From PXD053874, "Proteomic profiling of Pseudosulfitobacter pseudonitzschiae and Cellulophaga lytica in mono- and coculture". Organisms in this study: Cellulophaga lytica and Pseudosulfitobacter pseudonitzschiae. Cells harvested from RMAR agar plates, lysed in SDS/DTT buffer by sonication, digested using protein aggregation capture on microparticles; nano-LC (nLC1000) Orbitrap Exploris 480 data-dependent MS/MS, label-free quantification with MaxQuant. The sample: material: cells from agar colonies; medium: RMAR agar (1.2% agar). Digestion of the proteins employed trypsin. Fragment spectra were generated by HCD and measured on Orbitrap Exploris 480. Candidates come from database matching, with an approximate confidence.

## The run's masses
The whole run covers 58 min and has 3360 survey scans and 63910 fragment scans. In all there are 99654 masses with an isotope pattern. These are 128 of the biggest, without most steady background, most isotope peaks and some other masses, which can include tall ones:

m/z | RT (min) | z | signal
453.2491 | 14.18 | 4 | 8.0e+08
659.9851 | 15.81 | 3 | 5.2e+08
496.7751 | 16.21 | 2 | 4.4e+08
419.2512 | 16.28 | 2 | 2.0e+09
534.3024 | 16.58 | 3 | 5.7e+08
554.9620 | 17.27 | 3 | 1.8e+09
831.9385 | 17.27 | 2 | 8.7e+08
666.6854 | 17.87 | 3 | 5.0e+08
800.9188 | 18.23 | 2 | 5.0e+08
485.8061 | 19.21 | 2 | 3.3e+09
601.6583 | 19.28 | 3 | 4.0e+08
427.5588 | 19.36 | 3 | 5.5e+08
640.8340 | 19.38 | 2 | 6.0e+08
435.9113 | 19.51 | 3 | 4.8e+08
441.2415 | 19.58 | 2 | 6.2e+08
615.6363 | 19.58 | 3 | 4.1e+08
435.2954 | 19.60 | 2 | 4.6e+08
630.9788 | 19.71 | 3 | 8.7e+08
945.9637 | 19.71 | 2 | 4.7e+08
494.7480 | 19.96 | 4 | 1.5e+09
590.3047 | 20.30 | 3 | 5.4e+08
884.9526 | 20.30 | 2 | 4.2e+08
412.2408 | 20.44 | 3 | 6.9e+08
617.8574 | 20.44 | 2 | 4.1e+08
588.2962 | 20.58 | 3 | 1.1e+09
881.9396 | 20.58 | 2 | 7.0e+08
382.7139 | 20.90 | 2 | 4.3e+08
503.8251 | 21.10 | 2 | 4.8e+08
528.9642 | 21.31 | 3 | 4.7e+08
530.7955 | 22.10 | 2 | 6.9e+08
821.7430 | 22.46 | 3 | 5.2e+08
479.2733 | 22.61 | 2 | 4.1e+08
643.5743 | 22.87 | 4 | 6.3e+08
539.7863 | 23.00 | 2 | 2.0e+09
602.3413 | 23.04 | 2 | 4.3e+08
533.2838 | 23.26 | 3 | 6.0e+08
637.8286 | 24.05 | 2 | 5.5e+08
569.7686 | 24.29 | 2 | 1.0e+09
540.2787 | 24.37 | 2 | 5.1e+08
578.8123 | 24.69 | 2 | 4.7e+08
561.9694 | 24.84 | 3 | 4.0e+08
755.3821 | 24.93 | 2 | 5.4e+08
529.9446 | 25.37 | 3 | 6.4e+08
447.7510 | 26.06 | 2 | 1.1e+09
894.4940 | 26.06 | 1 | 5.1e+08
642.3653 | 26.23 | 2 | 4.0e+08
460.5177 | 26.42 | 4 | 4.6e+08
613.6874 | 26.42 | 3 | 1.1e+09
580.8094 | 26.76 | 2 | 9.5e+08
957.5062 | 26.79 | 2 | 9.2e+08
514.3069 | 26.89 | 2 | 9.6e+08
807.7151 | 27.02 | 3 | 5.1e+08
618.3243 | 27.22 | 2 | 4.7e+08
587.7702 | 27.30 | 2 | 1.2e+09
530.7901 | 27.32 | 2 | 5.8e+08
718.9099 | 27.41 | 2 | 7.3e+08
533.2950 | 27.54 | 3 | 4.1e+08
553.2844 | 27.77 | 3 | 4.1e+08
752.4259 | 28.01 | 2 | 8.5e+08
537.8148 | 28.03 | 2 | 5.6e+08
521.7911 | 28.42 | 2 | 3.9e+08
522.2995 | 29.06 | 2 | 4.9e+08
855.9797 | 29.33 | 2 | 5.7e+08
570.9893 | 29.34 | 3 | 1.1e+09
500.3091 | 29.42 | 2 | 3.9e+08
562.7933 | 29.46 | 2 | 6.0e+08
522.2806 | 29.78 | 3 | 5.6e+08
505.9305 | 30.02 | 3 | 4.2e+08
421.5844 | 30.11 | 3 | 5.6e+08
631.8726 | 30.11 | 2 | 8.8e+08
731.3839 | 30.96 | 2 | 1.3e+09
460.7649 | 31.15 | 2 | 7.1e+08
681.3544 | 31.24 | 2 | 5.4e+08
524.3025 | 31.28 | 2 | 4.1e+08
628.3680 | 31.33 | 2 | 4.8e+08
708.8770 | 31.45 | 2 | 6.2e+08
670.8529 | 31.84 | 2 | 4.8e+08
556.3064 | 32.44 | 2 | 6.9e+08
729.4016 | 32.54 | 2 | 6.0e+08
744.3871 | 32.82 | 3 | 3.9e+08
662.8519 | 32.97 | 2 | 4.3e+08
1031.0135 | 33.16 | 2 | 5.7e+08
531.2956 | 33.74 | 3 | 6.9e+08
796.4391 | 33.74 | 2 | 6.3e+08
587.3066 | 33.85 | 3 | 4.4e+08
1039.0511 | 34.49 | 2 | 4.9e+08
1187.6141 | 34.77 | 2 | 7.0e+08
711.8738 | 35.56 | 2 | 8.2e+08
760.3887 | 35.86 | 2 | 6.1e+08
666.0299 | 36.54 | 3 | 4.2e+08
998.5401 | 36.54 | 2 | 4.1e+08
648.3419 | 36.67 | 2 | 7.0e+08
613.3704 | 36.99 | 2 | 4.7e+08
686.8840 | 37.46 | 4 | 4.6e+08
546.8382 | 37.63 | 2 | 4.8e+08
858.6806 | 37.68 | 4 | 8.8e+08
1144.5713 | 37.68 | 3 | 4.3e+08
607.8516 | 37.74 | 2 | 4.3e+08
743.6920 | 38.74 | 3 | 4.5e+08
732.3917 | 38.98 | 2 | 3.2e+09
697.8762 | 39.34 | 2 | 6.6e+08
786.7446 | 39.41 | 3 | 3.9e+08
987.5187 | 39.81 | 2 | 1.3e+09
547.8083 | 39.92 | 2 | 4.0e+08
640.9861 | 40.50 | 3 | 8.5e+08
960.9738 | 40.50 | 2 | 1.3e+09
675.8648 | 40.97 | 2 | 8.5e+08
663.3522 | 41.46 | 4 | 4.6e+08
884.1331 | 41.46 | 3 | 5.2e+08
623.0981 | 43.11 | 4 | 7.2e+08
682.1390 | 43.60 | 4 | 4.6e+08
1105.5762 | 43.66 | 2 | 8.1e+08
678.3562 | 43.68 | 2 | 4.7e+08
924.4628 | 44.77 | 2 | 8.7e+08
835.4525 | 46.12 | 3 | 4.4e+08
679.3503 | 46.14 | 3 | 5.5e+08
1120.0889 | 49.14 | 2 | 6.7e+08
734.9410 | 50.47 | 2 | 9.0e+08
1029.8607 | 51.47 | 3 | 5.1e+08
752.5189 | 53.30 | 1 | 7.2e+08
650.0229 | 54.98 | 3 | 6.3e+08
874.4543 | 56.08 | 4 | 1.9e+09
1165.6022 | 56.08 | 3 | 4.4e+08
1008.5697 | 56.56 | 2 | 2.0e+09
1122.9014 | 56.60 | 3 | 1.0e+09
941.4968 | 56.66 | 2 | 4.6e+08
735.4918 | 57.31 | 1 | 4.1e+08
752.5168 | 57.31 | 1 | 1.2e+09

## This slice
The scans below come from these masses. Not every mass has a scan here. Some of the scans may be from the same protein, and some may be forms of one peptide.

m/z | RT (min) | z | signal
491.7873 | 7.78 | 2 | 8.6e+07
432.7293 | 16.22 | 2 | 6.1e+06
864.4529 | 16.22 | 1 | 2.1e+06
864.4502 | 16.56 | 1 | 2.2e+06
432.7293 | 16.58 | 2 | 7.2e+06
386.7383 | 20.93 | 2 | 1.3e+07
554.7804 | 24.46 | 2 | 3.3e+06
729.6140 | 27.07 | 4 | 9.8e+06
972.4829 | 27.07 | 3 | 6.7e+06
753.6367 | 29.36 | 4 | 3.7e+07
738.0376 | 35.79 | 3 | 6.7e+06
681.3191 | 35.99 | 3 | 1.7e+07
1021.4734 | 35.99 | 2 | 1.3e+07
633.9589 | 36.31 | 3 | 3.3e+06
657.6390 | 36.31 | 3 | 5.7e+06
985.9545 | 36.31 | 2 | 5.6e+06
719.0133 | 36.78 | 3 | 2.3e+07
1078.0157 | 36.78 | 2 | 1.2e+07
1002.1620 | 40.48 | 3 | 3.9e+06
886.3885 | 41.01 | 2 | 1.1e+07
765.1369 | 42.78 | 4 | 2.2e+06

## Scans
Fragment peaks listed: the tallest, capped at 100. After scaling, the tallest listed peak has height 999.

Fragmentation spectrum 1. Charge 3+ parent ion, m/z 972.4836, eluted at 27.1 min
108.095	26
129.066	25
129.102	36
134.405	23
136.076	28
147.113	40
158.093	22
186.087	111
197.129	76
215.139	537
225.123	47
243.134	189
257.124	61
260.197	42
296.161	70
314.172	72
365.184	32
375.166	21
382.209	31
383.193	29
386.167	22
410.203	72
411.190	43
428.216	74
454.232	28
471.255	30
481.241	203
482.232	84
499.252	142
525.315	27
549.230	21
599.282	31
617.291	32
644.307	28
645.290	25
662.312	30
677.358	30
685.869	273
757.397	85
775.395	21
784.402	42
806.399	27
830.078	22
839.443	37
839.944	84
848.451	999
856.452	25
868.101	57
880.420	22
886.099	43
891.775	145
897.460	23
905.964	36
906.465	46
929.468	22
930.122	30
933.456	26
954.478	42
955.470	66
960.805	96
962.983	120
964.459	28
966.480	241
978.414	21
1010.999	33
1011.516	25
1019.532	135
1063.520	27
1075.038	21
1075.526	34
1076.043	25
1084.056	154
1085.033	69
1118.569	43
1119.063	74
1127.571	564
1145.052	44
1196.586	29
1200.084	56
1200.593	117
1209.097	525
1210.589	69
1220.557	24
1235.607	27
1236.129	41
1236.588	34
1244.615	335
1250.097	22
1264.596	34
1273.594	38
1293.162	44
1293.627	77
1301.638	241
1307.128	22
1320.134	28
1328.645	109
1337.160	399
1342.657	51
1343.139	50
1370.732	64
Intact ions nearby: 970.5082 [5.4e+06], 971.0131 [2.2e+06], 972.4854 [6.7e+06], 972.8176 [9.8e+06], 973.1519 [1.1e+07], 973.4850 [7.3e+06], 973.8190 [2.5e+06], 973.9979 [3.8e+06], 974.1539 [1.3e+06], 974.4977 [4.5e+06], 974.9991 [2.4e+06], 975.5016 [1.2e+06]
Fragment annotation:
| m/z | ion |
|---|---|
| 147.113 | y1 +K |
| 260.197 | y2 +L |
| 525.315 | y4 +HQ |
| 1370.732 | y10 |
| 685.869 | y10^2 |
| 848.451 | y13^2 +PID |
| 905.964 | y14^2 +D |
| 962.983 | y15^2 +N |
| 1019.532 | y16^2 +L |
| 1084.056 | y17^2 +E |
| 1127.571 | y18^2 +S |
| 1209.097 | y19^2 +Y |
| 1244.615 | y20^2 +A |
| 1301.638 | y21^2 +N |
| 868.101 | y21^3 |
| 1337.160 | y22^2 +A |
| 891.775 | y22^3 |
| 929.468 | y23^3 +I |
| 243.134 | b2 +EI |
| 314.172 | b3 +A |
| 428.216 | b4 +N |
| 499.252 | b5 +A |
| 662.312 | b6 +Y |
| 1264.596 | b21^2 |
| 129.102 | y1-H2O |
| 784.402 | y6-NH3 |
| 677.358 | y10-NH3^2 |
| 839.443 | y13-H2O^2 |
| 839.944 | y13-NH3^2 |
| 897.460 | y14-NH3^2 |
| 954.478 | y15-NH3^2 |
| 1075.038 | y17-H2O^2 |
| 1118.569 | y18-H2O^2 |
| 1119.063 | y18-NH3^2 |
| 1200.084 | y19-H2O^2 |
| 1200.593 | y19-NH3^2 |
| 1235.607 | y20-H2O^2 |
| 225.123 | b2-H2O |
| 296.161 | b3-H2O |
| 410.203 | b4-H2O |
| 411.190 | b4-NH3 |
| 481.241 | b5-H2O |
| 644.307 | b6-H2O |
| 645.290 | b6-NH3 |
| 215.139 | a2 |
| 471.255 | a5 |
| 966.480 | precursor-H2O^3 |
| 158.093 | int. AN-CO |
| 186.087 | int. AN |
| 257.124 | int. ANA |
| 454.232 | int. PIDQ |
| 136.076 | imm. Y |
| 906.465 | y14^2 isotope |
Sequences that fit:
* EIANAYSELNDPIDQRERFEHQLK (confidence 0.99)

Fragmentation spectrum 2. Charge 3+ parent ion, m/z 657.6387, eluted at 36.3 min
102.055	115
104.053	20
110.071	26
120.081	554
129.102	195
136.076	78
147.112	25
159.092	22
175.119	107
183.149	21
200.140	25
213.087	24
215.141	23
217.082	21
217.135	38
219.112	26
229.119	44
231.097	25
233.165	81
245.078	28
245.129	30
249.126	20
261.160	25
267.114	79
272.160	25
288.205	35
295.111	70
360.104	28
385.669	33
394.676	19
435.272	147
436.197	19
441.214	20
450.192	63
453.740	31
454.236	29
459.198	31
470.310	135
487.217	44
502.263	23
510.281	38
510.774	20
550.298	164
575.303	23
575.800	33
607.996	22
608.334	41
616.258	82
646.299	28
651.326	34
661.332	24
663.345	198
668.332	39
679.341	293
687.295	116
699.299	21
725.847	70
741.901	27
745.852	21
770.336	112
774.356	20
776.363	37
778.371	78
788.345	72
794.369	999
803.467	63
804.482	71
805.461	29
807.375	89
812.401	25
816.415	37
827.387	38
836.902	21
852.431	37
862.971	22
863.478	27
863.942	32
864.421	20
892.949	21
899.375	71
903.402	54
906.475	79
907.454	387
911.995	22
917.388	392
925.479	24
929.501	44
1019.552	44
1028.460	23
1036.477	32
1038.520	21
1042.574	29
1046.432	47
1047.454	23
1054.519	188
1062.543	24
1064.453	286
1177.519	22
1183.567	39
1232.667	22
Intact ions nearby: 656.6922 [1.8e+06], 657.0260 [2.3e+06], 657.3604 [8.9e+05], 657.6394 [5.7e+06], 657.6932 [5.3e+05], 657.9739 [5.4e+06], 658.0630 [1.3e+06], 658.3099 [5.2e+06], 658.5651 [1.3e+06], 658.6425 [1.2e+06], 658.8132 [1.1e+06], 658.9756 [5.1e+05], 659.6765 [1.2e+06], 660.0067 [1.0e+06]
Fragment annotation:
| m/z | ion |
|---|---|
| 175.119 | y1 +R |
| 288.205 | y2 +L |
| 435.272 | y3 +F |
| 550.298 | y4 +D |
| 679.341 | y5 +E |
| 794.369 | y6 +D |
| 907.454 | y7 +I |
| 454.236 | y7^2 |
| 1054.519 | y8 +F |
| 1183.567 | y9 +E |
| 200.140 | b2 +AK |
| 487.217 | b5 +GDD |
| 616.258 | b6 +E |
| 687.295 | b7 +A |
| 788.345 | b8 +T |
| 394.676 | b8^2 |
| 917.388 | b9 +E |
| 459.198 | b9^2 |
| 1064.453 | b10 +F |
| 661.332 | y5-H2O |
| 776.363 | y6-H2O |
| 120.081 | b3-H2O^2 |
| 770.336 | b8-H2O |
| 385.669 | b8-H2O^2 |
| 899.375 | b9-H2O |
| 450.192 | b9-H2O^2 |
| 213.087 | int. TE-H2O |
| 217.082 | int. DE-CO |
| 229.119 | int. ID |
| 231.097 | int. TE |
| 233.165 | int. FI-CO |
| 245.078 | int. DE |
| 261.160 | int. FI |
| 360.104 | int. DDE |
| 102.055 | imm. E |
Sequences that fit:
* AKGDDEATEFIDEDFLR (confidence 0.99)

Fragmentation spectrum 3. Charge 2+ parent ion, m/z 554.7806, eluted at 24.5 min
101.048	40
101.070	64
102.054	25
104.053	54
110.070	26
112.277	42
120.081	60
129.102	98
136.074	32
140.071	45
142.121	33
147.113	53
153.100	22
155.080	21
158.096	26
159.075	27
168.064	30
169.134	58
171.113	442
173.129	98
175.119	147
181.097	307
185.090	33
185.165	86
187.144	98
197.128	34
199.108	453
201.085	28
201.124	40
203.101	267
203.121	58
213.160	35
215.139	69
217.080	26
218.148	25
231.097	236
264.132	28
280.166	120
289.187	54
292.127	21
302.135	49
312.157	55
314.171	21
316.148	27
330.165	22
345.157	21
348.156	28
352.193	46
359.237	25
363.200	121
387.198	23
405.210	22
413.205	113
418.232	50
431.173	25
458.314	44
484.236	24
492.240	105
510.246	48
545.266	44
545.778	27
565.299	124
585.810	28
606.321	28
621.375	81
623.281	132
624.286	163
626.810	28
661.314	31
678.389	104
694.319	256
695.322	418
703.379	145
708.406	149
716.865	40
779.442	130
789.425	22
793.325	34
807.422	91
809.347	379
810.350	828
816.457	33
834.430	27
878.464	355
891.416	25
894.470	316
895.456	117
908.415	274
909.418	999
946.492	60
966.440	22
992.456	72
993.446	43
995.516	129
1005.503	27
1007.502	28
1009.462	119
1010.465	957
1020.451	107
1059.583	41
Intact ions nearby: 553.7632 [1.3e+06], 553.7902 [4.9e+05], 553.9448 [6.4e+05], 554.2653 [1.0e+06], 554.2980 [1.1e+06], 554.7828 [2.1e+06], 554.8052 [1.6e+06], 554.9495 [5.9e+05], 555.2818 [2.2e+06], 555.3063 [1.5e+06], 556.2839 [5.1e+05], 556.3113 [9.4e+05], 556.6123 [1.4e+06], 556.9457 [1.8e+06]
Fragment annotation:
| m/z | ion |
|---|---|
| 147.113 | y1 +K |
| 218.148 | y2 +A |
| 289.187 | y3 +A |
| 418.232 | y4 +E |
| 565.299 | y5 +F |
| 678.389 | y6 +I |
| 807.422 | y7 +E |
| 878.464 | y8 +A |
| 1007.502 | y9 +E |
| 231.097 | b2 +TE |
| 302.135 | b3 +A |
| 431.173 | b4 +E |
| 891.416 | b8 |
| 129.102 | y1-H2O |
| 201.124 | y2-NH3 |
| 789.425 | y7-H2O |
| 203.101 | a2 |
| 545.778 | precursor-H2O^2 |
| 102.054 | imm. E |
| 120.081 | imm. F |
Sequences that fit:
* TEAEIFEAAK (confidence 0.90)

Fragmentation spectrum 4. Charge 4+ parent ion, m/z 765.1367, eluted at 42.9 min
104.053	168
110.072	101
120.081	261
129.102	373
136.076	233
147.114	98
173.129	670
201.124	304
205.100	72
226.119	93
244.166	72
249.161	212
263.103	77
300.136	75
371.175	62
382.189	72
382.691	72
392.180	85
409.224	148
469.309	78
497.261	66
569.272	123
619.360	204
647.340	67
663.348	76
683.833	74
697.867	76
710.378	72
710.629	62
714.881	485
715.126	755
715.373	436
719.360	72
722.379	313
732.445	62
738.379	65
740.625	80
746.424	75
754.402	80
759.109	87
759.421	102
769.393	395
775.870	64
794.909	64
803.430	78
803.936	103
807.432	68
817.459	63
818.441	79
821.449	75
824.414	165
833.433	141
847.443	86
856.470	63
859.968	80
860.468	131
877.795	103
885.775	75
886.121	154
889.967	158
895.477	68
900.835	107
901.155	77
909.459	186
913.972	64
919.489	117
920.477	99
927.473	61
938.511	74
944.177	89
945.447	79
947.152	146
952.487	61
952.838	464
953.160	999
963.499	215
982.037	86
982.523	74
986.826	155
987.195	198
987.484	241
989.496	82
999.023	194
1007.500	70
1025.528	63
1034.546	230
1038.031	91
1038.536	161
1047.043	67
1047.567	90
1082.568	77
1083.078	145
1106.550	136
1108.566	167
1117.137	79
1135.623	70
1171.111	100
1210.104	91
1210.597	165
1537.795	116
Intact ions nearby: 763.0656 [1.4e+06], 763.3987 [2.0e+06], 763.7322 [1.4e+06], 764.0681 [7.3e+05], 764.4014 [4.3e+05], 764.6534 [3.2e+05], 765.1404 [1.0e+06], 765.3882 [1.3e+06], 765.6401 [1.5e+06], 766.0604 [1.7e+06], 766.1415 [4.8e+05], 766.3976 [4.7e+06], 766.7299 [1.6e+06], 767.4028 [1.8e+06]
Against scan 3, this peptide measures about 1948.97 Da heavier. The peaks in common include that scan's y1, y7 and y9.
Fragment annotation:
| m/z | ion |
|---|---|
| 147.114 | y1 +K |
| 807.432 | y7 |
| 1007.500 | y9 +EA |
| 1108.566 | y10 +T |
| 647.340 | y12^2 +GK |
| 697.867 | y13^2 +T |
| 754.402 | y14^2 +I |
| 913.972 | y17^2 +GFD |
| 1038.031 | y19^2 +FT |
| 1106.550 | y20^2 +H |
| 818.441 | y22^3 +IK |
| 847.443 | y23^3 +S |
| 885.775 | y24^3 +D |
| 909.459 | y25^3 +A |
| 986.826 | y27^3 +TM |
| 201.124 | b2 +VT |
| 775.870 | b14^2 |
| 129.102 | y1-H2O |
| 860.468 | y8-H2O |
| 989.496 | y9-H2O |
| 173.129 | a2 |
| 104.053 | imm. M |
| 110.072 | imm. H |
| 120.081 | imm. F |
| 1038.536 | y19^2 isotope |
Sequences that fit:
* VTMADSIKHFTGFDITGKTEAEIFEAAK (confidence 0.99)

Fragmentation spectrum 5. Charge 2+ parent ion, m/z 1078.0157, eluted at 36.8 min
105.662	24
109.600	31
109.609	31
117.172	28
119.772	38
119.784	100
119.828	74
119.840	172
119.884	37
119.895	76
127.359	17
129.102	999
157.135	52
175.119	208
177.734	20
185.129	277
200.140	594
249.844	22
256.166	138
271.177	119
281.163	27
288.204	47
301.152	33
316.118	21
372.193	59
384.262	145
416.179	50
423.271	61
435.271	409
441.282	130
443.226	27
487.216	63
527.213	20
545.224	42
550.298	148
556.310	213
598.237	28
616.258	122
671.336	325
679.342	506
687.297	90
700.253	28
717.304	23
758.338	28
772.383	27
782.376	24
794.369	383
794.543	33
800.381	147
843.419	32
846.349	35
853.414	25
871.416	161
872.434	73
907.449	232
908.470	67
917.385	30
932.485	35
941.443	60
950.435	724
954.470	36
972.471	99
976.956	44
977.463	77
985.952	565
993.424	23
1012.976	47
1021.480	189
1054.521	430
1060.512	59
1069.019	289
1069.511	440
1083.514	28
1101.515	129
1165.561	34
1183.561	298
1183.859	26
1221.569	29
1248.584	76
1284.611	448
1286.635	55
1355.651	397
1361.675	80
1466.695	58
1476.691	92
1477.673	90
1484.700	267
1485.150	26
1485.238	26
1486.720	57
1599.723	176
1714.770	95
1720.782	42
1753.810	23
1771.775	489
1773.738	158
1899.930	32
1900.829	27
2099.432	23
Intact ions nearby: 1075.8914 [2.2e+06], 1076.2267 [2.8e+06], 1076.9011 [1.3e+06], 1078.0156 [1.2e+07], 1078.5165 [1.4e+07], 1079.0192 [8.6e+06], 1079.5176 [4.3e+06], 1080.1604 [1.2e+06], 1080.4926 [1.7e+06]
Compared with scan 2, this peptide measures about 184.12 Da heavier. Recurring here: scan 2's y2, y3, y4, y5, y6, y7, y8 and y9. Moved by the same mass: scan 2's b2 to 384.262 (b4 here), b5 to 671.336 (b7 here), b6 to 800.381 (b8 here), b7 to 871.416 (b9 here), b8 to 972.471 (b10 here).
Fragment annotation:
| m/z | ion |
|---|---|
| 175.119 | y1 +R |
| 288.204 | y2 +L |
| 435.271 | y3 +F |
| 550.298 | y4 +D |
| 679.342 | y5 +E |
| 794.369 | y6 +D |
| 907.449 | y7 +I |
| 1054.521 | y8 +F |
| 1183.561 | y9 +E |
| 1284.611 | y10 +T |
| 1355.651 | y11 +A |
| 1484.700 | y12 +E |
| 1599.723 | y13 +D |
| 1714.770 | y14 +D |
| 1771.775 | y15 +G |
| 950.435 | y16^2 +K |
| 985.952 | y17^2 +A |
| 1021.480 | y18^2 +A |
| 185.129 | b2 +LA |
| 256.166 | b3 +A |
| 384.262 | b4 +K |
| 441.282 | b5 +G |
| 556.310 | b6 +D |
| 671.336 | b7 +D |
| 800.381 | b8 +E |
| 871.416 | b9 +A |
| 972.471 | b10 +T |
| 1101.515 | b11 +E |
| 1248.584 | b12 +F |
| 1361.675 | b13 +I |
| 1476.691 | b14 +D |
| 271.177 | y2-NH3 |
| 1165.561 | y9-H2O |
| 1466.695 | y12-H2O |
| 941.443 | y16-H2O^2 |
| 976.956 | y17-H2O^2 |
| 423.271 | b5-H2O |
| 782.376 | b8-H2O |
| 853.414 | b9-H2O |
| 157.135 | a2 |
| 772.383 | a8 |
| 843.419 | a9 |
| 1069.019 | precursor-H2O^2 |
| 1069.511 | precursor-NH3^2 |
| 200.140 | int. AK |
| 301.152 | int. KGD |
| 416.179 | int. KGDD |
| 977.463 | y17-H2O^2 isotope |
Sequences that fit:
* LAAKGDDEATEFIDEDFLR (confidence 0.99)

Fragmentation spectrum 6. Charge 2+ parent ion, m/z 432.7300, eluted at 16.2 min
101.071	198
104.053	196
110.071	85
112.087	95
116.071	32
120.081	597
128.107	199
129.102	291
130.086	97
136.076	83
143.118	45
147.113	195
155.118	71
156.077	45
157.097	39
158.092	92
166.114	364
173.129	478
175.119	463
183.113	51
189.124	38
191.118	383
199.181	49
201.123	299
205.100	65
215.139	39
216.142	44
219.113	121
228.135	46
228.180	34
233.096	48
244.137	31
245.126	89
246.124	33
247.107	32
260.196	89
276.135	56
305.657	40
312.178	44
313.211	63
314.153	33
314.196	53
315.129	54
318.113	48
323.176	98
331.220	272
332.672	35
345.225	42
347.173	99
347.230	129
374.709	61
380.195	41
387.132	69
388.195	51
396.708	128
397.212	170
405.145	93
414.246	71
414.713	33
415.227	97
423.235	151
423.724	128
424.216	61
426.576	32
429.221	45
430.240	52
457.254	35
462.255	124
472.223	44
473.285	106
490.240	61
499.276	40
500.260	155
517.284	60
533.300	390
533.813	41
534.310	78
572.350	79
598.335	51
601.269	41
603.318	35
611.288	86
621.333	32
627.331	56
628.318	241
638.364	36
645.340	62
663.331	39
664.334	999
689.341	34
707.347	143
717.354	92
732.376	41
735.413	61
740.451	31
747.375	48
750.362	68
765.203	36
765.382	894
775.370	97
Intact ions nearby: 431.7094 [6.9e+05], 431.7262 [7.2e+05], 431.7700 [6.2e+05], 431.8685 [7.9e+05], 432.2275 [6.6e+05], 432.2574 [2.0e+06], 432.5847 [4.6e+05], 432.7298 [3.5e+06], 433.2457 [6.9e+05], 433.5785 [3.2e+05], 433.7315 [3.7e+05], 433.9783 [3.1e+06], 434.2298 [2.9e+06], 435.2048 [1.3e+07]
Fragment annotation:
| m/z | ion |
|---|---|
| 147.113 | y1 +K |
| 260.196 | y2 +I |
| 347.230 | y3 +S |
| 462.255 | y4 +D |
| 533.300 | y5 +A |
| 664.334 | y6 +M |
| 332.672 | y6^2 |
| 765.382 | y7 +T |
| 201.123 | b2 +VT |
| 129.102 | y1-H2O |
| 130.086 | y1-NH3 |
| 747.375 | y7-H2O |
| 183.113 | b2-H2O |
| 314.153 | b3-H2O |
| 173.129 | a2 |
| 423.724 | precursor-H2O^2 |
| 424.216 | precursor-NH3^2 |
| 318.113 | int. MAD |
| 405.145 | int. MADS |
| 104.053 | imm. M |
Sequences that fit:
* VTMADSIK (confidence 0.99)

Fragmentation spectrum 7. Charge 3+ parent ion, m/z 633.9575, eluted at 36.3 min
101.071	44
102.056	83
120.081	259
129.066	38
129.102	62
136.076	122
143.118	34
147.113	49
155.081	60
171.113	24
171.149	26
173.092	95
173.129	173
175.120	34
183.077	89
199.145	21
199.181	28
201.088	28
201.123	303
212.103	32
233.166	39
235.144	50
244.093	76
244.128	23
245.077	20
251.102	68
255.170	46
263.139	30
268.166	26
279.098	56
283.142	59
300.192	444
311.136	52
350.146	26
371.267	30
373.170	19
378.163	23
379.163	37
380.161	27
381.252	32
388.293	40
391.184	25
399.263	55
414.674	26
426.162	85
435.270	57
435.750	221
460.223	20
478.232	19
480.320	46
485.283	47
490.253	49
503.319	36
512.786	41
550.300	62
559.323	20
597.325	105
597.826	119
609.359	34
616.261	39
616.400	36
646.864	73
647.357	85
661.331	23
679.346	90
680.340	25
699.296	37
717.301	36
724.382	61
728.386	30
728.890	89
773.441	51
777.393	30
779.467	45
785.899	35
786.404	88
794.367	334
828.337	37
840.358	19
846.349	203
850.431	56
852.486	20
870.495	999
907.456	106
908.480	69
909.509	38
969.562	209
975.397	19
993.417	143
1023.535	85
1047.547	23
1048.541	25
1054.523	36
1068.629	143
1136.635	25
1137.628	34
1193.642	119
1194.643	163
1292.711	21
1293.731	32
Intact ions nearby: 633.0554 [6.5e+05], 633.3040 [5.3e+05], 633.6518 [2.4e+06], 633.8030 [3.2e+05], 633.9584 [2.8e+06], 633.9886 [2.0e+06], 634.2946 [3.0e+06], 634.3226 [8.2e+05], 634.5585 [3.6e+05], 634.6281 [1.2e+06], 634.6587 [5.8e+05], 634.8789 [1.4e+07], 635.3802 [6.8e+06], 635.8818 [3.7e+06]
Compared with scan 2, this peptide measures about 71.04 Da lighter. The two peak together, so the shorter may have broken off the longer in the ion source. Shared peaks include that scan's y1, y3, y4, y5, y6, y7 and y8. Moved by the same mass: scan 2's b7 to 616.261 (b6 here), b8 to 717.301 (b7 here), b9 to 846.349 (b8 here), b10 to 993.417 (b9 here).
Fragment annotation:
| m/z | ion |
|---|---|
| 175.120 | y1 +R |
| 435.270 | y3 +FL |
| 550.300 | y4 +D |
| 679.346 | y5 +E |
| 794.367 | y6 +D |
| 907.456 | y7 +I |
| 1054.523 | y8 +F |
| 616.261 | b6 |
| 717.301 | b7 +T |
| 846.349 | b8 +E |
| 993.417 | b9 +F |
| 661.331 | y5-H2O |
| 283.142 | b3-H2O |
| 699.296 | b7-H2O |
| 350.146 | b7-H2O^2 |
| 828.337 | b8-H2O |
| 414.674 | b8-H2O^2 |
| 975.397 | b9-H2O |
| 102.056 | imm. E |
| 120.081 | imm. F |
Sequences that fit:
* KGDDEATEFIDEDFLR (confidence 0.99)

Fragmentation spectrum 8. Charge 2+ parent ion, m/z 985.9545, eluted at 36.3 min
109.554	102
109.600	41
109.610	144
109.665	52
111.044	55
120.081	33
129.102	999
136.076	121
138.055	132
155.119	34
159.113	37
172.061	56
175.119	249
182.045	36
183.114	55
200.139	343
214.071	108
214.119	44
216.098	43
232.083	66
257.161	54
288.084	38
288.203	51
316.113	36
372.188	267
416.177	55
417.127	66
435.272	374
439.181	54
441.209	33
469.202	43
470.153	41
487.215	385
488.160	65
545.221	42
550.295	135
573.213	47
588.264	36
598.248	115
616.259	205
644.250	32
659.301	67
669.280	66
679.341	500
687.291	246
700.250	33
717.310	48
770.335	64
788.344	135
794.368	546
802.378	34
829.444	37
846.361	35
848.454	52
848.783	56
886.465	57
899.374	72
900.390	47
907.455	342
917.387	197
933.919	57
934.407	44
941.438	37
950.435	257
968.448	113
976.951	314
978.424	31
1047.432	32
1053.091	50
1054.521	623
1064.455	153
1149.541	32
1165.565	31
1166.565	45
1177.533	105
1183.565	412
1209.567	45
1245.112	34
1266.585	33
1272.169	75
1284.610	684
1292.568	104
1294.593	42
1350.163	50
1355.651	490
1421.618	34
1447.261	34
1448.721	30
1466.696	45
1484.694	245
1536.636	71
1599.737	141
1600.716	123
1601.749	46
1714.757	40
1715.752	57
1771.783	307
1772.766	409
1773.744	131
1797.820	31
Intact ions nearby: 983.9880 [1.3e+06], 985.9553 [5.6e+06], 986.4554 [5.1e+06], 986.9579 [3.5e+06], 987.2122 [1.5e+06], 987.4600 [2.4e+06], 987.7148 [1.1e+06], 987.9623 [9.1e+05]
Same neutral mass as scan 2, at another charge and at about the same time. The peaks in common include that scan's y2, y3, y4, y5, y6, y7, y8 and y9.
Fragment annotation:
| m/z | ion |
|---|---|
| 175.119 | y1 +R |
| 288.203 | y2 +L |
| 435.272 | y3 +F |
| 550.295 | y4 +D |
| 679.341 | y5 +E |
| 794.368 | y6 +D |
| 907.455 | y7 +I |
| 1054.521 | y8 +F |
| 1183.565 | y9 +E |
| 1284.610 | y10 +T |
| 1355.651 | y11 +A |
| 1484.694 | y12 +E |
| 1714.757 | y14 +DD |
| 1771.783 | y15 +G |
| 950.435 | y16^2 +K |
| 200.139 | b2 +AK |
| 257.161 | b3 +G |
| 372.188 | b4 +D |
| 487.215 | b5 +D |
| 616.259 | b6 +E |
| 687.291 | b7 +A |
| 788.344 | b8 +T |
| 917.387 | b9 +E |
| 1064.455 | b10 +F |
| 1177.533 | b11 +I |
| 1292.568 | b12 +D |
| 1421.618 | b13 +E |
| 1536.636 | b14 +D |
| 1165.565 | y9-H2O |
| 941.438 | y16-H2O^2 |
| 183.114 | b2-NH3 |
| 469.202 | b5-H2O |
| 598.248 | b6-H2O |
| 669.280 | b7-H2O |
| 770.335 | b8-H2O |
| 899.374 | b9-H2O |
| 1047.432 | b10-NH3 |
| 588.264 | a6 |
| 659.301 | a7 |
| 1149.541 | a11 |
| 976.951 | precursor-H2O^2 |
| 288.084 | int. GDD |
| 316.113 | int. DEA |
| 416.177 | int. KGDD |
| 417.127 | int. GDDE |
| 120.081 | imm. F |
| 1166.565 | y9-H2O isotope |
| 1715.752 | y14 isotope |
Sequences that fit:
* AKGDDEATEFIDEDFLR (confidence 0.99)

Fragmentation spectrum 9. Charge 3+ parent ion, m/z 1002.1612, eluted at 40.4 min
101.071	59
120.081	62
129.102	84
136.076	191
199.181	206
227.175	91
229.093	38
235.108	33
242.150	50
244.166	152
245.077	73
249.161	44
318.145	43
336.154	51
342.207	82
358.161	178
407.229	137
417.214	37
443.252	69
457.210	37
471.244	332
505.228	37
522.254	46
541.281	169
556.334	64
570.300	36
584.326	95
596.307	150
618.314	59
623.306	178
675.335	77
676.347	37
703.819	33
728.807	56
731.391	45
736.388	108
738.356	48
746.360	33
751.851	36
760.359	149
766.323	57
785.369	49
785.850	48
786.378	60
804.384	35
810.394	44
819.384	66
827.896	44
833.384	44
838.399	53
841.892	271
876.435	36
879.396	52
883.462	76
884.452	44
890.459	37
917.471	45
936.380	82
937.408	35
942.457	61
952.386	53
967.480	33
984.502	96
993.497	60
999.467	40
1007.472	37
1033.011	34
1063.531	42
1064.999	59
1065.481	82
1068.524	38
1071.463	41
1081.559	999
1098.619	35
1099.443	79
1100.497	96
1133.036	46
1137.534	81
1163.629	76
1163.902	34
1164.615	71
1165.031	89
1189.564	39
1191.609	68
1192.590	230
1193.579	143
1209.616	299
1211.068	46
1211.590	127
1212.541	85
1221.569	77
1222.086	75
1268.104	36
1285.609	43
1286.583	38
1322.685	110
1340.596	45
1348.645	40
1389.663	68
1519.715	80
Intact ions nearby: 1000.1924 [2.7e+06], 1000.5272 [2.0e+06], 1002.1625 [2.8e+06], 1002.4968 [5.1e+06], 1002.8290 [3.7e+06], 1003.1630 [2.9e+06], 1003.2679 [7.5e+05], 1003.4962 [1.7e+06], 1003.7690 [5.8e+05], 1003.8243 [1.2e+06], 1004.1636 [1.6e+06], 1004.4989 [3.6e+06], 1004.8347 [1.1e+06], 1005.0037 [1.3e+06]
Fragment annotation:
| m/z | ion |
|---|---|
| 244.166 | y2 +PK |
| 407.229 | y3 +Y |
| 522.254 | y4 +D |
| 623.306 | y5 +T |
| 736.388 | y6 +I |
| 883.462 | y7 +F |
| 984.502 | y8 +T |
| 1081.559 | y9 +P |
| 541.281 | y9^2 |
| 1209.616 | y10 +Q |
| 1322.685 | y11 +I |
| 1137.534 | y19^2 |
| 1211.068 | y20^2 +F |
| 1389.663 | y23^2 +DEI |
| 227.175 | b2 +LI |
| 342.207 | b3 +D |
| 471.244 | b4 +E |
| 584.326 | b5 +I |
| 731.391 | b6 +F |
| 917.471 | b8 +GE |
| 1348.645 | b11 +KC[+71.0371]E |
| 1519.715 | b13 +GN |
| 760.359 | b13^2 |
| 841.892 | b14^2 +Y |
| 129.102 | y1-H2O |
| 505.228 | y4-NH3 |
| 967.480 | y8-NH3 |
| 1063.531 | y9-H2O |
| 1192.590 | y10-NH3 |
| 596.307 | y10-H2O^2 |
| 751.851 | b13-NH3^2 |
| 833.384 | b14-NH3^2 |
| 199.181 | a2 |
| 443.252 | a4 |
| 556.334 | a5 |
| 242.150 | int. IQ |
| 245.077 | int. DE |
| 358.161 | int. IDE |
| 675.335 | int. PTFITD |
| 101.071 | imm. Q |
| 120.081 | imm. F |
| 136.076 | imm. Y |
Sequences that fit:
* LIDEIFGEKC[+71.0371]EGNYIQPTFITDYPK (confidence 0.90)

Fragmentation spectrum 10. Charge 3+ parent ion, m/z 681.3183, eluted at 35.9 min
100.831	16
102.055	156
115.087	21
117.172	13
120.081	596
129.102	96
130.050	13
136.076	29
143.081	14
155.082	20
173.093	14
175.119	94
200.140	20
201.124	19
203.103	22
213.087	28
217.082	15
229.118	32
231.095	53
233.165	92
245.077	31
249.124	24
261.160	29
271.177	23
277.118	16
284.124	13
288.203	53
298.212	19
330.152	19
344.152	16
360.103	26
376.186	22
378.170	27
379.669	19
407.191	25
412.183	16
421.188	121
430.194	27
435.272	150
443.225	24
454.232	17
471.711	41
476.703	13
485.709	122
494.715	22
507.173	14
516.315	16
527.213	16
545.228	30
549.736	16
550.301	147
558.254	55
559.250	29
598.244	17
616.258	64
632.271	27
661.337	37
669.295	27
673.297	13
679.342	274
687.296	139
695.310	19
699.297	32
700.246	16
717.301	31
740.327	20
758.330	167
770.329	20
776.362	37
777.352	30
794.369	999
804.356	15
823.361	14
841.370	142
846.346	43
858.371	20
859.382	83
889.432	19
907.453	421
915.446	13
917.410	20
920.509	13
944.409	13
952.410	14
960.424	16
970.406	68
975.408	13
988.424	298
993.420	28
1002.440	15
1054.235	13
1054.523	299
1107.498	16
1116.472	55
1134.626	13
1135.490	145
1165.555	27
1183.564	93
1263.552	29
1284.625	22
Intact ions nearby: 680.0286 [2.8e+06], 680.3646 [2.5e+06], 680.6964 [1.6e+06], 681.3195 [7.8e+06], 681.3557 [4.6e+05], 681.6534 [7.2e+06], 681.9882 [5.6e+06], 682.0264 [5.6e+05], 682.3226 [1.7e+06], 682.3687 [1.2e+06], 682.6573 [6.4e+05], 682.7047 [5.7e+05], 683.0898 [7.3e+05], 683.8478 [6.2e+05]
Against scan 8, this peptide measures about 71.04 Da heavier. The peaks in common include that scan's y2, y3, y4, y5, y6, y7, y8 and y9. Moved by the same mass: scan 8's b2 to 271.177 (b3 here), b4 to 443.225 (b5 here), b5 to 558.254 (b6 here), b6 to 687.296 (b7 here), b7 to 758.330 (b8 here).
Fragment annotation:
| m/z | ion |
|---|---|
| 175.119 | y1 +R |
| 288.203 | y2 +L |
| 435.272 | y3 +F |
| 550.301 | y4 +D |
| 679.342 | y5 +E |
| 794.369 | y6 +D |
| 907.453 | y7 +I |
| 454.232 | y7^2 |
| 1054.523 | y8 +F |
| 1183.564 | y9 +E |
| 143.081 | b2 +AA |
| 271.177 | b3 +K |
| 443.225 | b5 +GD |
| 558.254 | b6 +D |
| 687.296 | b7 +E |
| 344.152 | b7^2 |
| 758.330 | b8 +A |
| 379.669 | b8^2 |
| 859.382 | b9 +T |
| 430.194 | b9^2 |
| 988.424 | b10 +E |
| 494.715 | b10^2 |
| 1135.490 | b11 +F |
| 661.337 | y5-H2O |
| 776.362 | y6-H2O |
| 1165.555 | y9-H2O |
| 740.327 | b8-H2O |
| 841.370 | b9-H2O |
| 421.188 | b9-H2O^2 |
| 970.406 | b10-H2O |
| 485.709 | b10-H2O^2 |
| 559.250 | b11-H2O^2 |
| 673.297 | b13-H2O^2 |
| 115.087 | a2 |
| 960.424 | a10 |
| 1107.498 | a11 |
| 155.082 | int. AT-H2O |
| 173.093 | int. AT |
| 200.140 | int. AK |
| 201.124 | int. ID-CO |
| 217.082 | int. DE-CO |
| 229.118 | int. ID |
| 233.165 | int. FI-CO |
| 245.077 | int. DE |
| 249.124 | int. EF-CO |
| 261.160 | int. FI |
| 277.118 | int. EF |
| 360.103 | int. DDE |
| 376.186 | int. FID |
| 507.173 | int. DEDF |
| 102.055 | imm. E |
| 120.081 | imm. F |
Sequences that fit:
* AAKGDDEATEFIDEDFLR (confidence 0.99)

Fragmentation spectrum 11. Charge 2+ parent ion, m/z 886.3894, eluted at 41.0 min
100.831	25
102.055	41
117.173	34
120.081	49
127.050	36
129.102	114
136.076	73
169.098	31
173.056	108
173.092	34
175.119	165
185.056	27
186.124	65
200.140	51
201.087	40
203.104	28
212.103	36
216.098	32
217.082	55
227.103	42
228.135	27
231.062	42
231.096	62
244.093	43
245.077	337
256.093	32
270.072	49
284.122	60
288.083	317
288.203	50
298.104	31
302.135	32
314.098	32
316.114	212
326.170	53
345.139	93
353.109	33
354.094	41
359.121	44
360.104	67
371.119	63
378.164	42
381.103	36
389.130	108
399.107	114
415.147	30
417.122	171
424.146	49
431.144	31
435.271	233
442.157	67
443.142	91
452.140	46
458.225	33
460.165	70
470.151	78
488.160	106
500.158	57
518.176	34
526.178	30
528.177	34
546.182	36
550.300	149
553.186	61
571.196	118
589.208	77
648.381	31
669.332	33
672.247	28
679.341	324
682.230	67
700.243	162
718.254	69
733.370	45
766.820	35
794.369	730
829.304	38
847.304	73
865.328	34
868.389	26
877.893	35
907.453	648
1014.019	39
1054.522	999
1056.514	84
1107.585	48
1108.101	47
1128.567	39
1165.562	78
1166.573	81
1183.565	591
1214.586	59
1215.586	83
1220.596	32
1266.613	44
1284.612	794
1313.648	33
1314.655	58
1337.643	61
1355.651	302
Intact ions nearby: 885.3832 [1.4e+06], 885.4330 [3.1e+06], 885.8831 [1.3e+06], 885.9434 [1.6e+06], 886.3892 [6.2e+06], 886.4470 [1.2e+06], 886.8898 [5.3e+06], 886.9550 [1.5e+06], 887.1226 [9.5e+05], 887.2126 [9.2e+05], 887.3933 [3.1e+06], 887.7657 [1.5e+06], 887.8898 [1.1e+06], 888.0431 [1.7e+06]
Relative to scan 7, the neutral mass is about 128.09 Da lighter. Shared peaks include scan 7's y1, y3, y4, y5, y6, y7 and y8. Shifted by that mass: scan 7's b7 to 589.208 (b6 here), b8 to 718.254 (b7 here), b9 to 865.328 (b8 here).
Fragment annotation:
| m/z | ion |
|---|---|
| 175.119 | y1 +R |
| 288.203 | y2 +L |
| 435.271 | y3 +F |
| 550.300 | y4 +D |
| 679.341 | y5 +E |
| 794.369 | y6 +D |
| 907.453 | y7 +I |
| 1054.522 | y8 +F |
| 1183.565 | y9 +E |
| 1284.612 | y10 +T |
| 1355.651 | y11 +A |
| 173.056 | b2 +GD |
| 288.083 | b3 +D |
| 417.122 | b4 +E |
| 488.160 | b5 +A |
| 589.208 | b6 +T |
| 718.254 | b7 +E |
| 865.328 | b8 +F |
| 1165.562 | y9-H2O |
| 1266.613 | y10-H2O |
| 1337.643 | y11-H2O |
| 270.072 | b3-H2O |
| 470.151 | b5-H2O |
| 571.196 | b6-H2O |
| 700.243 | b7-H2O |
| 847.304 | b8-H2O |
| 389.130 | a4 |
| 460.165 | a5 |
| 173.092 | int. AT |
| 201.087 | int. EA |
| 203.104 | int. TE-CO |
| 217.082 | int. DE-CO |
| 231.062 | int. DD |
| 231.096 | int. TE |
| 245.077 | int. DE |
| 284.122 | int. EAT-H2O |
| 298.104 | int. DEA-H2O |
| 302.135 | int. EAT |
| 316.114 | int. DEA |
| 360.104 | int. DDE |
| 378.164 | int. TEF |
| 431.144 | int. DDEA |
| 102.055 | imm. E |
| 120.081 | imm. F |
| 1166.573 | y9-H2O isotope |
Sequences that fit:
* GDDEATEFIDEDFLR (confidence 0.99)

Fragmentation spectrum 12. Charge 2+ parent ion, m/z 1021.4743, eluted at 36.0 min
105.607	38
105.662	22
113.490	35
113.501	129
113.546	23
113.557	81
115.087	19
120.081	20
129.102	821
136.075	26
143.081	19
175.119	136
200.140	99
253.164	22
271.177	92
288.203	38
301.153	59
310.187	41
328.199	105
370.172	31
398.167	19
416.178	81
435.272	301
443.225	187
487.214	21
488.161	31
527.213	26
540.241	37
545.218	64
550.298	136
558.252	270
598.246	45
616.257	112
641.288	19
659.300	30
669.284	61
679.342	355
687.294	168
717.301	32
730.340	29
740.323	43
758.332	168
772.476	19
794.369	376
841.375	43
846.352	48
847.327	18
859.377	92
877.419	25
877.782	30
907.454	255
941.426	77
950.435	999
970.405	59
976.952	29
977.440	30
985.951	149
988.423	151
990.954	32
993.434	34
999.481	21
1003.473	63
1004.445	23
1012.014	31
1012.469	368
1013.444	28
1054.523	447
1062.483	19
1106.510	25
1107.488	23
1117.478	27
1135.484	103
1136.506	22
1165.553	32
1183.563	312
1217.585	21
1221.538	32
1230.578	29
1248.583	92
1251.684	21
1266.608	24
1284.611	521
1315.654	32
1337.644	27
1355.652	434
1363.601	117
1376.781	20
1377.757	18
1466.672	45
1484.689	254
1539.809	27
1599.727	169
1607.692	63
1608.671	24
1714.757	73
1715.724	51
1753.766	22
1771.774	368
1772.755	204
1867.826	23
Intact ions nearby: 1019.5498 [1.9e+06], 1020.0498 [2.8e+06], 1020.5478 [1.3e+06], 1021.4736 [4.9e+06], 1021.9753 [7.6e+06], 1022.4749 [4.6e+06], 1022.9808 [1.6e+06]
The same neutral mass as scan 10, at another charge and at about the same time. The peaks in common include that scan's y2, y3, y4, y5, y6, y7, y8 and y9.
Fragment annotation:
| m/z | ion |
|---|---|
| 175.119 | y1 +R |
| 288.203 | y2 +L |
| 435.272 | y3 +F |
| 550.298 | y4 +D |
| 679.342 | y5 +E |
| 794.369 | y6 +D |
| 907.454 | y7 +I |
| 1054.523 | y8 +F |
| 1183.563 | y9 +E |
| 1284.611 | y10 +T |
| 1355.652 | y11 +A |
| 1484.689 | y12 +E |
| 1599.727 | y13 +D |
| 1714.757 | y14 +D |
| 1771.774 | y15 +G |
| 950.435 | y16^2 +K |
| 985.951 | y17^2 +A |
| 143.081 | b2 +AA |
| 271.177 | b3 +K |
| 328.199 | b4 +G |
| 443.225 | b5 +D |
| 558.252 | b6 +D |
| 687.294 | b7 +E |
| 758.332 | b8 +A |
| 859.377 | b9 +T |
| 988.423 | b10 +E |
| 1135.484 | b11 +F |
| 1248.583 | b12 +I |
| 1363.601 | b13 +D |
| 1867.826 | b17 |
| 1165.553 | y9-H2O |
| 1266.608 | y10-H2O |
| 1337.644 | y11-H2O |
| 1466.672 | y12-H2O |
| 1753.766 | y15-H2O |
| 941.426 | y16-H2O^2 |
| 976.952 | y17-H2O^2 |
| 977.440 | y17-NH3^2 |
| 253.164 | b3-H2O |
| 310.187 | b4-H2O |
| 540.241 | b6-H2O |
| 669.284 | b7-H2O |
| 740.323 | b8-H2O |
| 841.375 | b9-H2O |
| 970.405 | b10-H2O |
| 1117.478 | b11-H2O |
| 1230.578 | b12-H2O |
| 115.087 | a2 |
| 659.300 | a7 |
| 730.340 | a8 |
| 1012.469 | precursor-H2O^2 |
| 200.140 | int. AK |
| 301.153 | int. KGD |
| 416.178 | int. KGDD |
| 120.081 | imm. F |
Sequences that fit:
* AAKGDDEATEFIDEDFLR (confidence 0.99)

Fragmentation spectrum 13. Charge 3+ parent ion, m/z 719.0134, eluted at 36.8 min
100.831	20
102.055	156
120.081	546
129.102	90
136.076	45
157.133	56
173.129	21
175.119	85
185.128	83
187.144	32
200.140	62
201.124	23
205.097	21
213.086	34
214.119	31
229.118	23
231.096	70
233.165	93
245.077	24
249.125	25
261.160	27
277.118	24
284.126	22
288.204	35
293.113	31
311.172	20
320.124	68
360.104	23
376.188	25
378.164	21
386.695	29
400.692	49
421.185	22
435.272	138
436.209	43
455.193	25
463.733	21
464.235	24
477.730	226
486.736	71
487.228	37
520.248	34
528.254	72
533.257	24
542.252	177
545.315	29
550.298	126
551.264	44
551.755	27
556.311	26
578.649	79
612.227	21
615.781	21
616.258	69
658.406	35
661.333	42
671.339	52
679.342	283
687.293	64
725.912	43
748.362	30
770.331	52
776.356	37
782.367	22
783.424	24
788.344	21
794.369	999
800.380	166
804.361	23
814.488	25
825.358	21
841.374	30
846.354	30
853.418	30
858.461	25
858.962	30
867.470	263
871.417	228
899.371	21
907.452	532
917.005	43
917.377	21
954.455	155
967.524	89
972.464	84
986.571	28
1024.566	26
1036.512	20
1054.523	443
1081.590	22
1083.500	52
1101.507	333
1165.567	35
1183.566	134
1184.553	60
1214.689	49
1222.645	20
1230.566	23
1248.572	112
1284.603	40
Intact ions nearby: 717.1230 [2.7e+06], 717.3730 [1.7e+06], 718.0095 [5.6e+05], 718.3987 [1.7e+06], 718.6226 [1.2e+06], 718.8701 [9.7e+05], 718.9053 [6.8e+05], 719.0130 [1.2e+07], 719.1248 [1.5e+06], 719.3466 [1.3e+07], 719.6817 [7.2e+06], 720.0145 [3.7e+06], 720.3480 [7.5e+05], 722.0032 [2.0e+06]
The same neutral mass as scan 5, in a different charge state and at about the same time. Shared peaks include that scan's y3, y4, y5, y6, y7, y8, y9 and y10.
Fragment annotation:
| m/z | ion |
|---|---|
| 175.119 | y1 +R |
| 288.204 | y2 +L |
| 435.272 | y3 +F |
| 550.298 | y4 +D |
| 679.342 | y5 +E |
| 794.369 | y6 +D |
| 907.452 | y7 +I |
| 1054.523 | y8 +F |
| 1183.566 | y9 +E |
| 1284.603 | y10 +T |
| 185.128 | b2 +LA |
| 556.311 | b6 |
| 671.339 | b7 +D |
| 800.380 | b8 +E |
| 400.692 | b8^2 |
| 871.417 | b9 +A |
| 436.209 | b9^2 |
| 972.464 | b10 +T |
| 486.736 | b10^2 |
| 1101.507 | b11 +E |
| 1248.572 | b12 +F |
| 661.333 | y5-H2O |
| 776.356 | y6-H2O |
| 1036.512 | y8-H2O |
| 782.367 | b8-H2O |
| 954.455 | b10-H2O |
| 477.730 | b10-H2O^2 |
| 1083.500 | b11-H2O |
| 542.252 | b11-H2O^2 |
| 1230.566 | b12-H2O |
| 615.781 | b12-H2O^2 |
| 157.133 | a2 |
| 200.140 | int. AK |
| 201.124 | int. ID-CO |
| 213.086 | int. TE-H2O |
| 229.118 | int. ID |
| 231.096 | int. TE |
| 233.165 | int. FI-CO |
| 245.077 | int. DE |
| 249.125 | int. EF-CO |
| 261.160 | int. FI |
| 277.118 | int. EF |
| 360.104 | int. DDE |
| 376.188 | int. FID |
| 378.164 | int. TEF |
| 102.055 | imm. E |
| 120.081 | imm. F |
Sequences that fit:
* LAAKGDDEATEFIDEDFLR (confidence 0.99)

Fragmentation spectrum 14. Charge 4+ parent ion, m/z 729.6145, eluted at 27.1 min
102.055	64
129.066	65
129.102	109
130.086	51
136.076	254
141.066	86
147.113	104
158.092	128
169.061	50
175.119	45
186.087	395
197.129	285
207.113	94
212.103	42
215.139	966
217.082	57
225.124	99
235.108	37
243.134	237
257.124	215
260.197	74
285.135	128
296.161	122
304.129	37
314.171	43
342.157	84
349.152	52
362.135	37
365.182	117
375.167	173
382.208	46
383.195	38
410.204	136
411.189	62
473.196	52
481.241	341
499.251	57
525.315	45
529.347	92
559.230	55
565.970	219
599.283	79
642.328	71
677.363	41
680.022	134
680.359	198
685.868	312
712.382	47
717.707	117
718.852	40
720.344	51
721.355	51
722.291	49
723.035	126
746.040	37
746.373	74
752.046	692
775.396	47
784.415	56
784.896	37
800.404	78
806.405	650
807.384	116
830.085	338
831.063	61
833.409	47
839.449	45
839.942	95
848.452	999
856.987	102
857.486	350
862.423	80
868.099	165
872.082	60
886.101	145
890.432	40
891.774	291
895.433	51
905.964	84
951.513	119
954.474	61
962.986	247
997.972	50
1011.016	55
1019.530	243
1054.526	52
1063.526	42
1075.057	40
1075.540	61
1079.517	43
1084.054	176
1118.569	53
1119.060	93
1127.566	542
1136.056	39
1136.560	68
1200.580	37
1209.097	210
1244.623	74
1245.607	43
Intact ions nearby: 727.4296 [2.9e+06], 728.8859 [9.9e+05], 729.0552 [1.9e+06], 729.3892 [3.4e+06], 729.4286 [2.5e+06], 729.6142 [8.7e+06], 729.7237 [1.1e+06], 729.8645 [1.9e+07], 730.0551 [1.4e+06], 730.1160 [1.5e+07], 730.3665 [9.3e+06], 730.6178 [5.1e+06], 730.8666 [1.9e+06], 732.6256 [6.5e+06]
The same neutral mass as scan 1, at another charge and at about the same time. The peaks in common include scan 1's y15^2, y16^2, y17^2, y18^2, y19^2, y20^2, y21^3 and y22^3.
Fragment annotation:
| m/z | ion |
|---|---|
| 147.113 | y1 +K |
| 260.197 | y2 +L |
| 525.315 | y4 +HQ |
| 685.868 | y10^2 |
| 848.452 | y13^2 +PID |
| 565.970 | y13^3 |
| 905.964 | y14^2 +D |
| 962.986 | y15^2 +N |
| 642.328 | y15^3 |
| 1019.530 | y16^2 +L |
| 680.022 | y16^3 |
| 1084.054 | y17^2 +E |
| 723.035 | y17^3 |
| 1127.566 | y18^2 +S |
| 752.046 | y18^3 |
| 1209.097 | y19^2 +Y |
| 806.405 | y19^3 |
| 1244.623 | y20^2 +A |
| 830.085 | y20^3 |
| 868.099 | y21^3 +N |
| 891.774 | y22^3 +A |
| 243.134 | b2 +EI |
| 314.171 | b3 +A |
| 499.251 | b5 +NA |
| 129.102 | y1-H2O |
| 130.086 | y1-NH3 |
| 839.449 | y13-H2O^2 |
| 839.942 | y13-NH3^2 |
| 954.474 | y15-NH3^2 |
| 1011.016 | y16-NH3^2 |
| 1075.540 | y17-NH3^2 |
| 1118.569 | y18-H2O^2 |
| 1119.060 | y18-NH3^2 |
| 1200.580 | y19-NH3^2 |
| 225.124 | b2-H2O |
| 296.161 | b3-H2O |
| 410.204 | b4-H2O |
| 411.189 | b4-NH3 |
| 481.241 | b5-H2O |
| 102.055 | a1 |
| 215.139 | a2 |
| 158.092 | int. AN-CO |
| 186.087 | int. AN |
| 207.113 | int. AY-CO |
| 217.082 | int. SE |
| 235.108 | int. AY |
| 257.124 | int. ANA |
| 349.152 | int. NAY |
| 136.076 | imm. Y |
| 680.359 | y16^3 isotope |
Sequences that fit:
* EIANAYSELNDPIDQRERFEHQLK (confidence 0.99)

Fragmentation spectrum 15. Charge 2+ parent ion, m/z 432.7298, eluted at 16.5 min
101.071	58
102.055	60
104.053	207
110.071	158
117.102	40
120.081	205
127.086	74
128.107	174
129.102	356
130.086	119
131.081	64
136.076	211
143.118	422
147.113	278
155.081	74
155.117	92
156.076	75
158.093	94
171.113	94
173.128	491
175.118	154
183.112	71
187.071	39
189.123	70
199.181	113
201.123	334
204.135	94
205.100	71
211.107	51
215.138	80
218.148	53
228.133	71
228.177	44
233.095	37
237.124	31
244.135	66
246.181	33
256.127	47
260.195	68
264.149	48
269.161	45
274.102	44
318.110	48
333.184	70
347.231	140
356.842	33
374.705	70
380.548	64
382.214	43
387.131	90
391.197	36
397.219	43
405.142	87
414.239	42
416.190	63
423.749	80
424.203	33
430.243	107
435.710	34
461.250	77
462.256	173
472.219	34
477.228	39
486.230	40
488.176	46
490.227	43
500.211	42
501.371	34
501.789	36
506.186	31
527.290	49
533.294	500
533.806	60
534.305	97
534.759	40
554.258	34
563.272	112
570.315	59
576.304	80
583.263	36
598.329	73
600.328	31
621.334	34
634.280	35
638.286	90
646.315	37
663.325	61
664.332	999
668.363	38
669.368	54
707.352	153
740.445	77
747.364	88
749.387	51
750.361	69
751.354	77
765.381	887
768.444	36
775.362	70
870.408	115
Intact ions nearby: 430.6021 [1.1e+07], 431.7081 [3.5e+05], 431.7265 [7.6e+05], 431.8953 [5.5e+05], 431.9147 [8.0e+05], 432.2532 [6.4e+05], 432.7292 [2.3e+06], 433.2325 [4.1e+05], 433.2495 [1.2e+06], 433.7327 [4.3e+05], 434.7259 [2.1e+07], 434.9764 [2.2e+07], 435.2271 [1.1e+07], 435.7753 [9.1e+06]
Same precursor as scan 6 and at about the same time. Recurring here: that scan's b2, y1, y2, y3, y4, y5, y6 and y7.
Fragment annotation:
| m/z | ion |
|---|---|
| 147.113 | y1 +K |
| 260.195 | y2 +I |
| 347.231 | y3 +S |
| 462.256 | y4 +D |
| 533.294 | y5 +A |
| 664.332 | y6 +M |
| 765.381 | y7 +T |
| 201.123 | b2 +VT |
| 129.102 | y1-H2O |
| 130.086 | y1-NH3 |
| 747.364 | y7-H2O |
| 183.112 | b2-H2O |
| 500.211 | b5-H2O |
| 173.128 | a2 |
| 187.071 | int. AD |
| 205.100 | int. TM-CO |
| 233.095 | int. TM |
| 274.102 | int. ADS |
| 318.110 | int. MAD |
| 405.142 | int. MADS |
| 104.053 | imm. M |
Sequences that fit:
* VTMADSIK (confidence 0.99)

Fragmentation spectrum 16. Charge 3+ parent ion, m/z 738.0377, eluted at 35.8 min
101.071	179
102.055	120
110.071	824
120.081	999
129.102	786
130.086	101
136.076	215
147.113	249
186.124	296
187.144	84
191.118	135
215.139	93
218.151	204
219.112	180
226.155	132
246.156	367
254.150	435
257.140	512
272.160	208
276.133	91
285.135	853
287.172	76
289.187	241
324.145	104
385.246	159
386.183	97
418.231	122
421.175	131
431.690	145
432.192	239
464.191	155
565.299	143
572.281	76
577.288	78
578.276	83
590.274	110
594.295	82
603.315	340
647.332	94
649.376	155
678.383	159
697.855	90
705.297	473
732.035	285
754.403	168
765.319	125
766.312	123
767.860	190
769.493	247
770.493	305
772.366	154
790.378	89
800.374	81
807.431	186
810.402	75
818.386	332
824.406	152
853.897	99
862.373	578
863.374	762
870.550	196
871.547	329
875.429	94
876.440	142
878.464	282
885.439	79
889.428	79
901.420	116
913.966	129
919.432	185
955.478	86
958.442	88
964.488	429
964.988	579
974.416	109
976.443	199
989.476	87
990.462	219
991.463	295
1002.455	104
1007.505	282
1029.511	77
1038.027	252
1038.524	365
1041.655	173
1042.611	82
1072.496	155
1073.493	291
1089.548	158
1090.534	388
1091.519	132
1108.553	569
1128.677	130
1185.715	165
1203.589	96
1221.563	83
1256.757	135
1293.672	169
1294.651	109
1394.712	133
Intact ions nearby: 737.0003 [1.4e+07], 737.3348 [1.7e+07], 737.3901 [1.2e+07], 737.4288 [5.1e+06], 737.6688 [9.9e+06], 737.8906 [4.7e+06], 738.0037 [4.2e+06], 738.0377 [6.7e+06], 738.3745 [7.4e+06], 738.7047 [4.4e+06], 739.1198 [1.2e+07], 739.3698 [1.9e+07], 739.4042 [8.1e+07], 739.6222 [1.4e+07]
Relative to scan 4, this peptide measures about 845.43 Da lighter. The peaks in common include scan 4's y7, y9, y10, y12^2, y13^2, y14^2, y17^2 and y19^2.
Fragment annotation:
| m/z | ion |
|---|---|
| 147.113 | y1 +K |
| 218.151 | y2 +A |
| 289.187 | y3 +A |
| 418.231 | y4 +E |
| 565.299 | y5 +F |
| 678.383 | y6 +I |
| 807.431 | y7 +E |
| 878.464 | y8 +A |
| 1007.505 | y9 +E |
| 1108.553 | y10 +T |
| 1293.672 | y12 +GK |
| 647.332 | y12^2 |
| 1394.712 | y13 +T |
| 697.855 | y13^2 |
| 754.403 | y14^2 +I |
| 913.966 | y17^2 +GFD |
| 964.488 | y18^2 +T |
| 1038.027 | y19^2 +F |
| 285.135 | b2 +HF |
| 386.183 | b3 +T |
| 590.274 | b5 +GF |
| 705.297 | b6 +D |
| 818.386 | b7 +I |
| 919.432 | b8 +T |
| 976.443 | b9 +G |
| 767.860 | b14^2 |
| 824.406 | b15^2 +I |
| 129.102 | y1-H2O |
| 130.086 | y1-NH3 |
| 272.160 | y3-NH3 |
| 1090.534 | y10-H2O |
| 1091.519 | y10-NH3 |
| 876.440 | y16-H2O^2 |
| 955.478 | y18-H2O^2 |
| 1029.511 | y19-NH3^2 |
| 800.374 | b7-H2O |
| 901.420 | b8-H2O |
| 958.442 | b9-H2O |
| 594.295 | b11-H2O^2 |
| 889.428 | b16-NH3^2 |
| 257.140 | a2 |
| 732.035 | precursor-H2O^3 |
| 186.124 | int. GK |
| 187.144 | int. IT-CO |
| 215.139 | int. IT |
| 287.172 | int. TGK |
| 421.175 | int. TGFD |
| 102.055 | imm. E |
| 110.071 | imm. H |
| 120.081 | imm. F |
| 964.988 | y18^2 isotope |
| 1038.524 | y19^2 isotope |
Sequences that fit:
* HFTGFDITGKTEAEIFEAAK (confidence 0.99)

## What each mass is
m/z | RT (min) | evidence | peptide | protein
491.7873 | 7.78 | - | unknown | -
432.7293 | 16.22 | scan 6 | VTMADSIK | lysS
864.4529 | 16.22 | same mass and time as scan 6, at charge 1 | VTMADSIK | lysS
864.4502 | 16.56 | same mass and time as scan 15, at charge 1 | VTMADSIK | lysS
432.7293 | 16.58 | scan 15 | VTMADSIK | lysS
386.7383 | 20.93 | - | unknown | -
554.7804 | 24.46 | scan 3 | TEAEIFEAAK | lysS
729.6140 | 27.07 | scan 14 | EIANAYSELNDPIDQRERFEHQLK | lysS
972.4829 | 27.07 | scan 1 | EIANAYSELNDPIDQRERFEHQLK | lysS
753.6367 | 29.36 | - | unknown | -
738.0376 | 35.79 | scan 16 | HFTGFDITGKTEAEIFEAAK | lysS
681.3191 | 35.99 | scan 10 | AAKGDDEATEFIDEDFLR | lysS
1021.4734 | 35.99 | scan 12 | AAKGDDEATEFIDEDFLR | lysS
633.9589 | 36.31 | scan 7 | KGDDEATEFIDEDFLR | lysS
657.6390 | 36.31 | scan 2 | AKGDDEATEFIDEDFLR | lysS
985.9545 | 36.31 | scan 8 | AKGDDEATEFIDEDFLR | lysS
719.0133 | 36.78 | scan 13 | LAAKGDDEATEFIDEDFLR | lysS
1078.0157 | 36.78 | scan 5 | LAAKGDDEATEFIDEDFLR | lysS
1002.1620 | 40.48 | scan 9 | LIDEIFGEKC[+71.0371]EGNYIQPTFITDYPK | lysS
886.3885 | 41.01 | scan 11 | GDDEATEFIDEDFLR | lysS
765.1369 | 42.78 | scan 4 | VTMADSIKHFTGFDITGKTEAEIFEAAK | lysS

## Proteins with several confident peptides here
- Scans 1, 2, 3, 4, 5, 6, 7, 8, 9, 10, 11, 12, 13, 14, 15 and 16: 11 peptides of Lysine--tRNA ligase (lysS, F0RBA9). These scans cover residues 321-348, 363-387 and 414-456 of its 563 residues.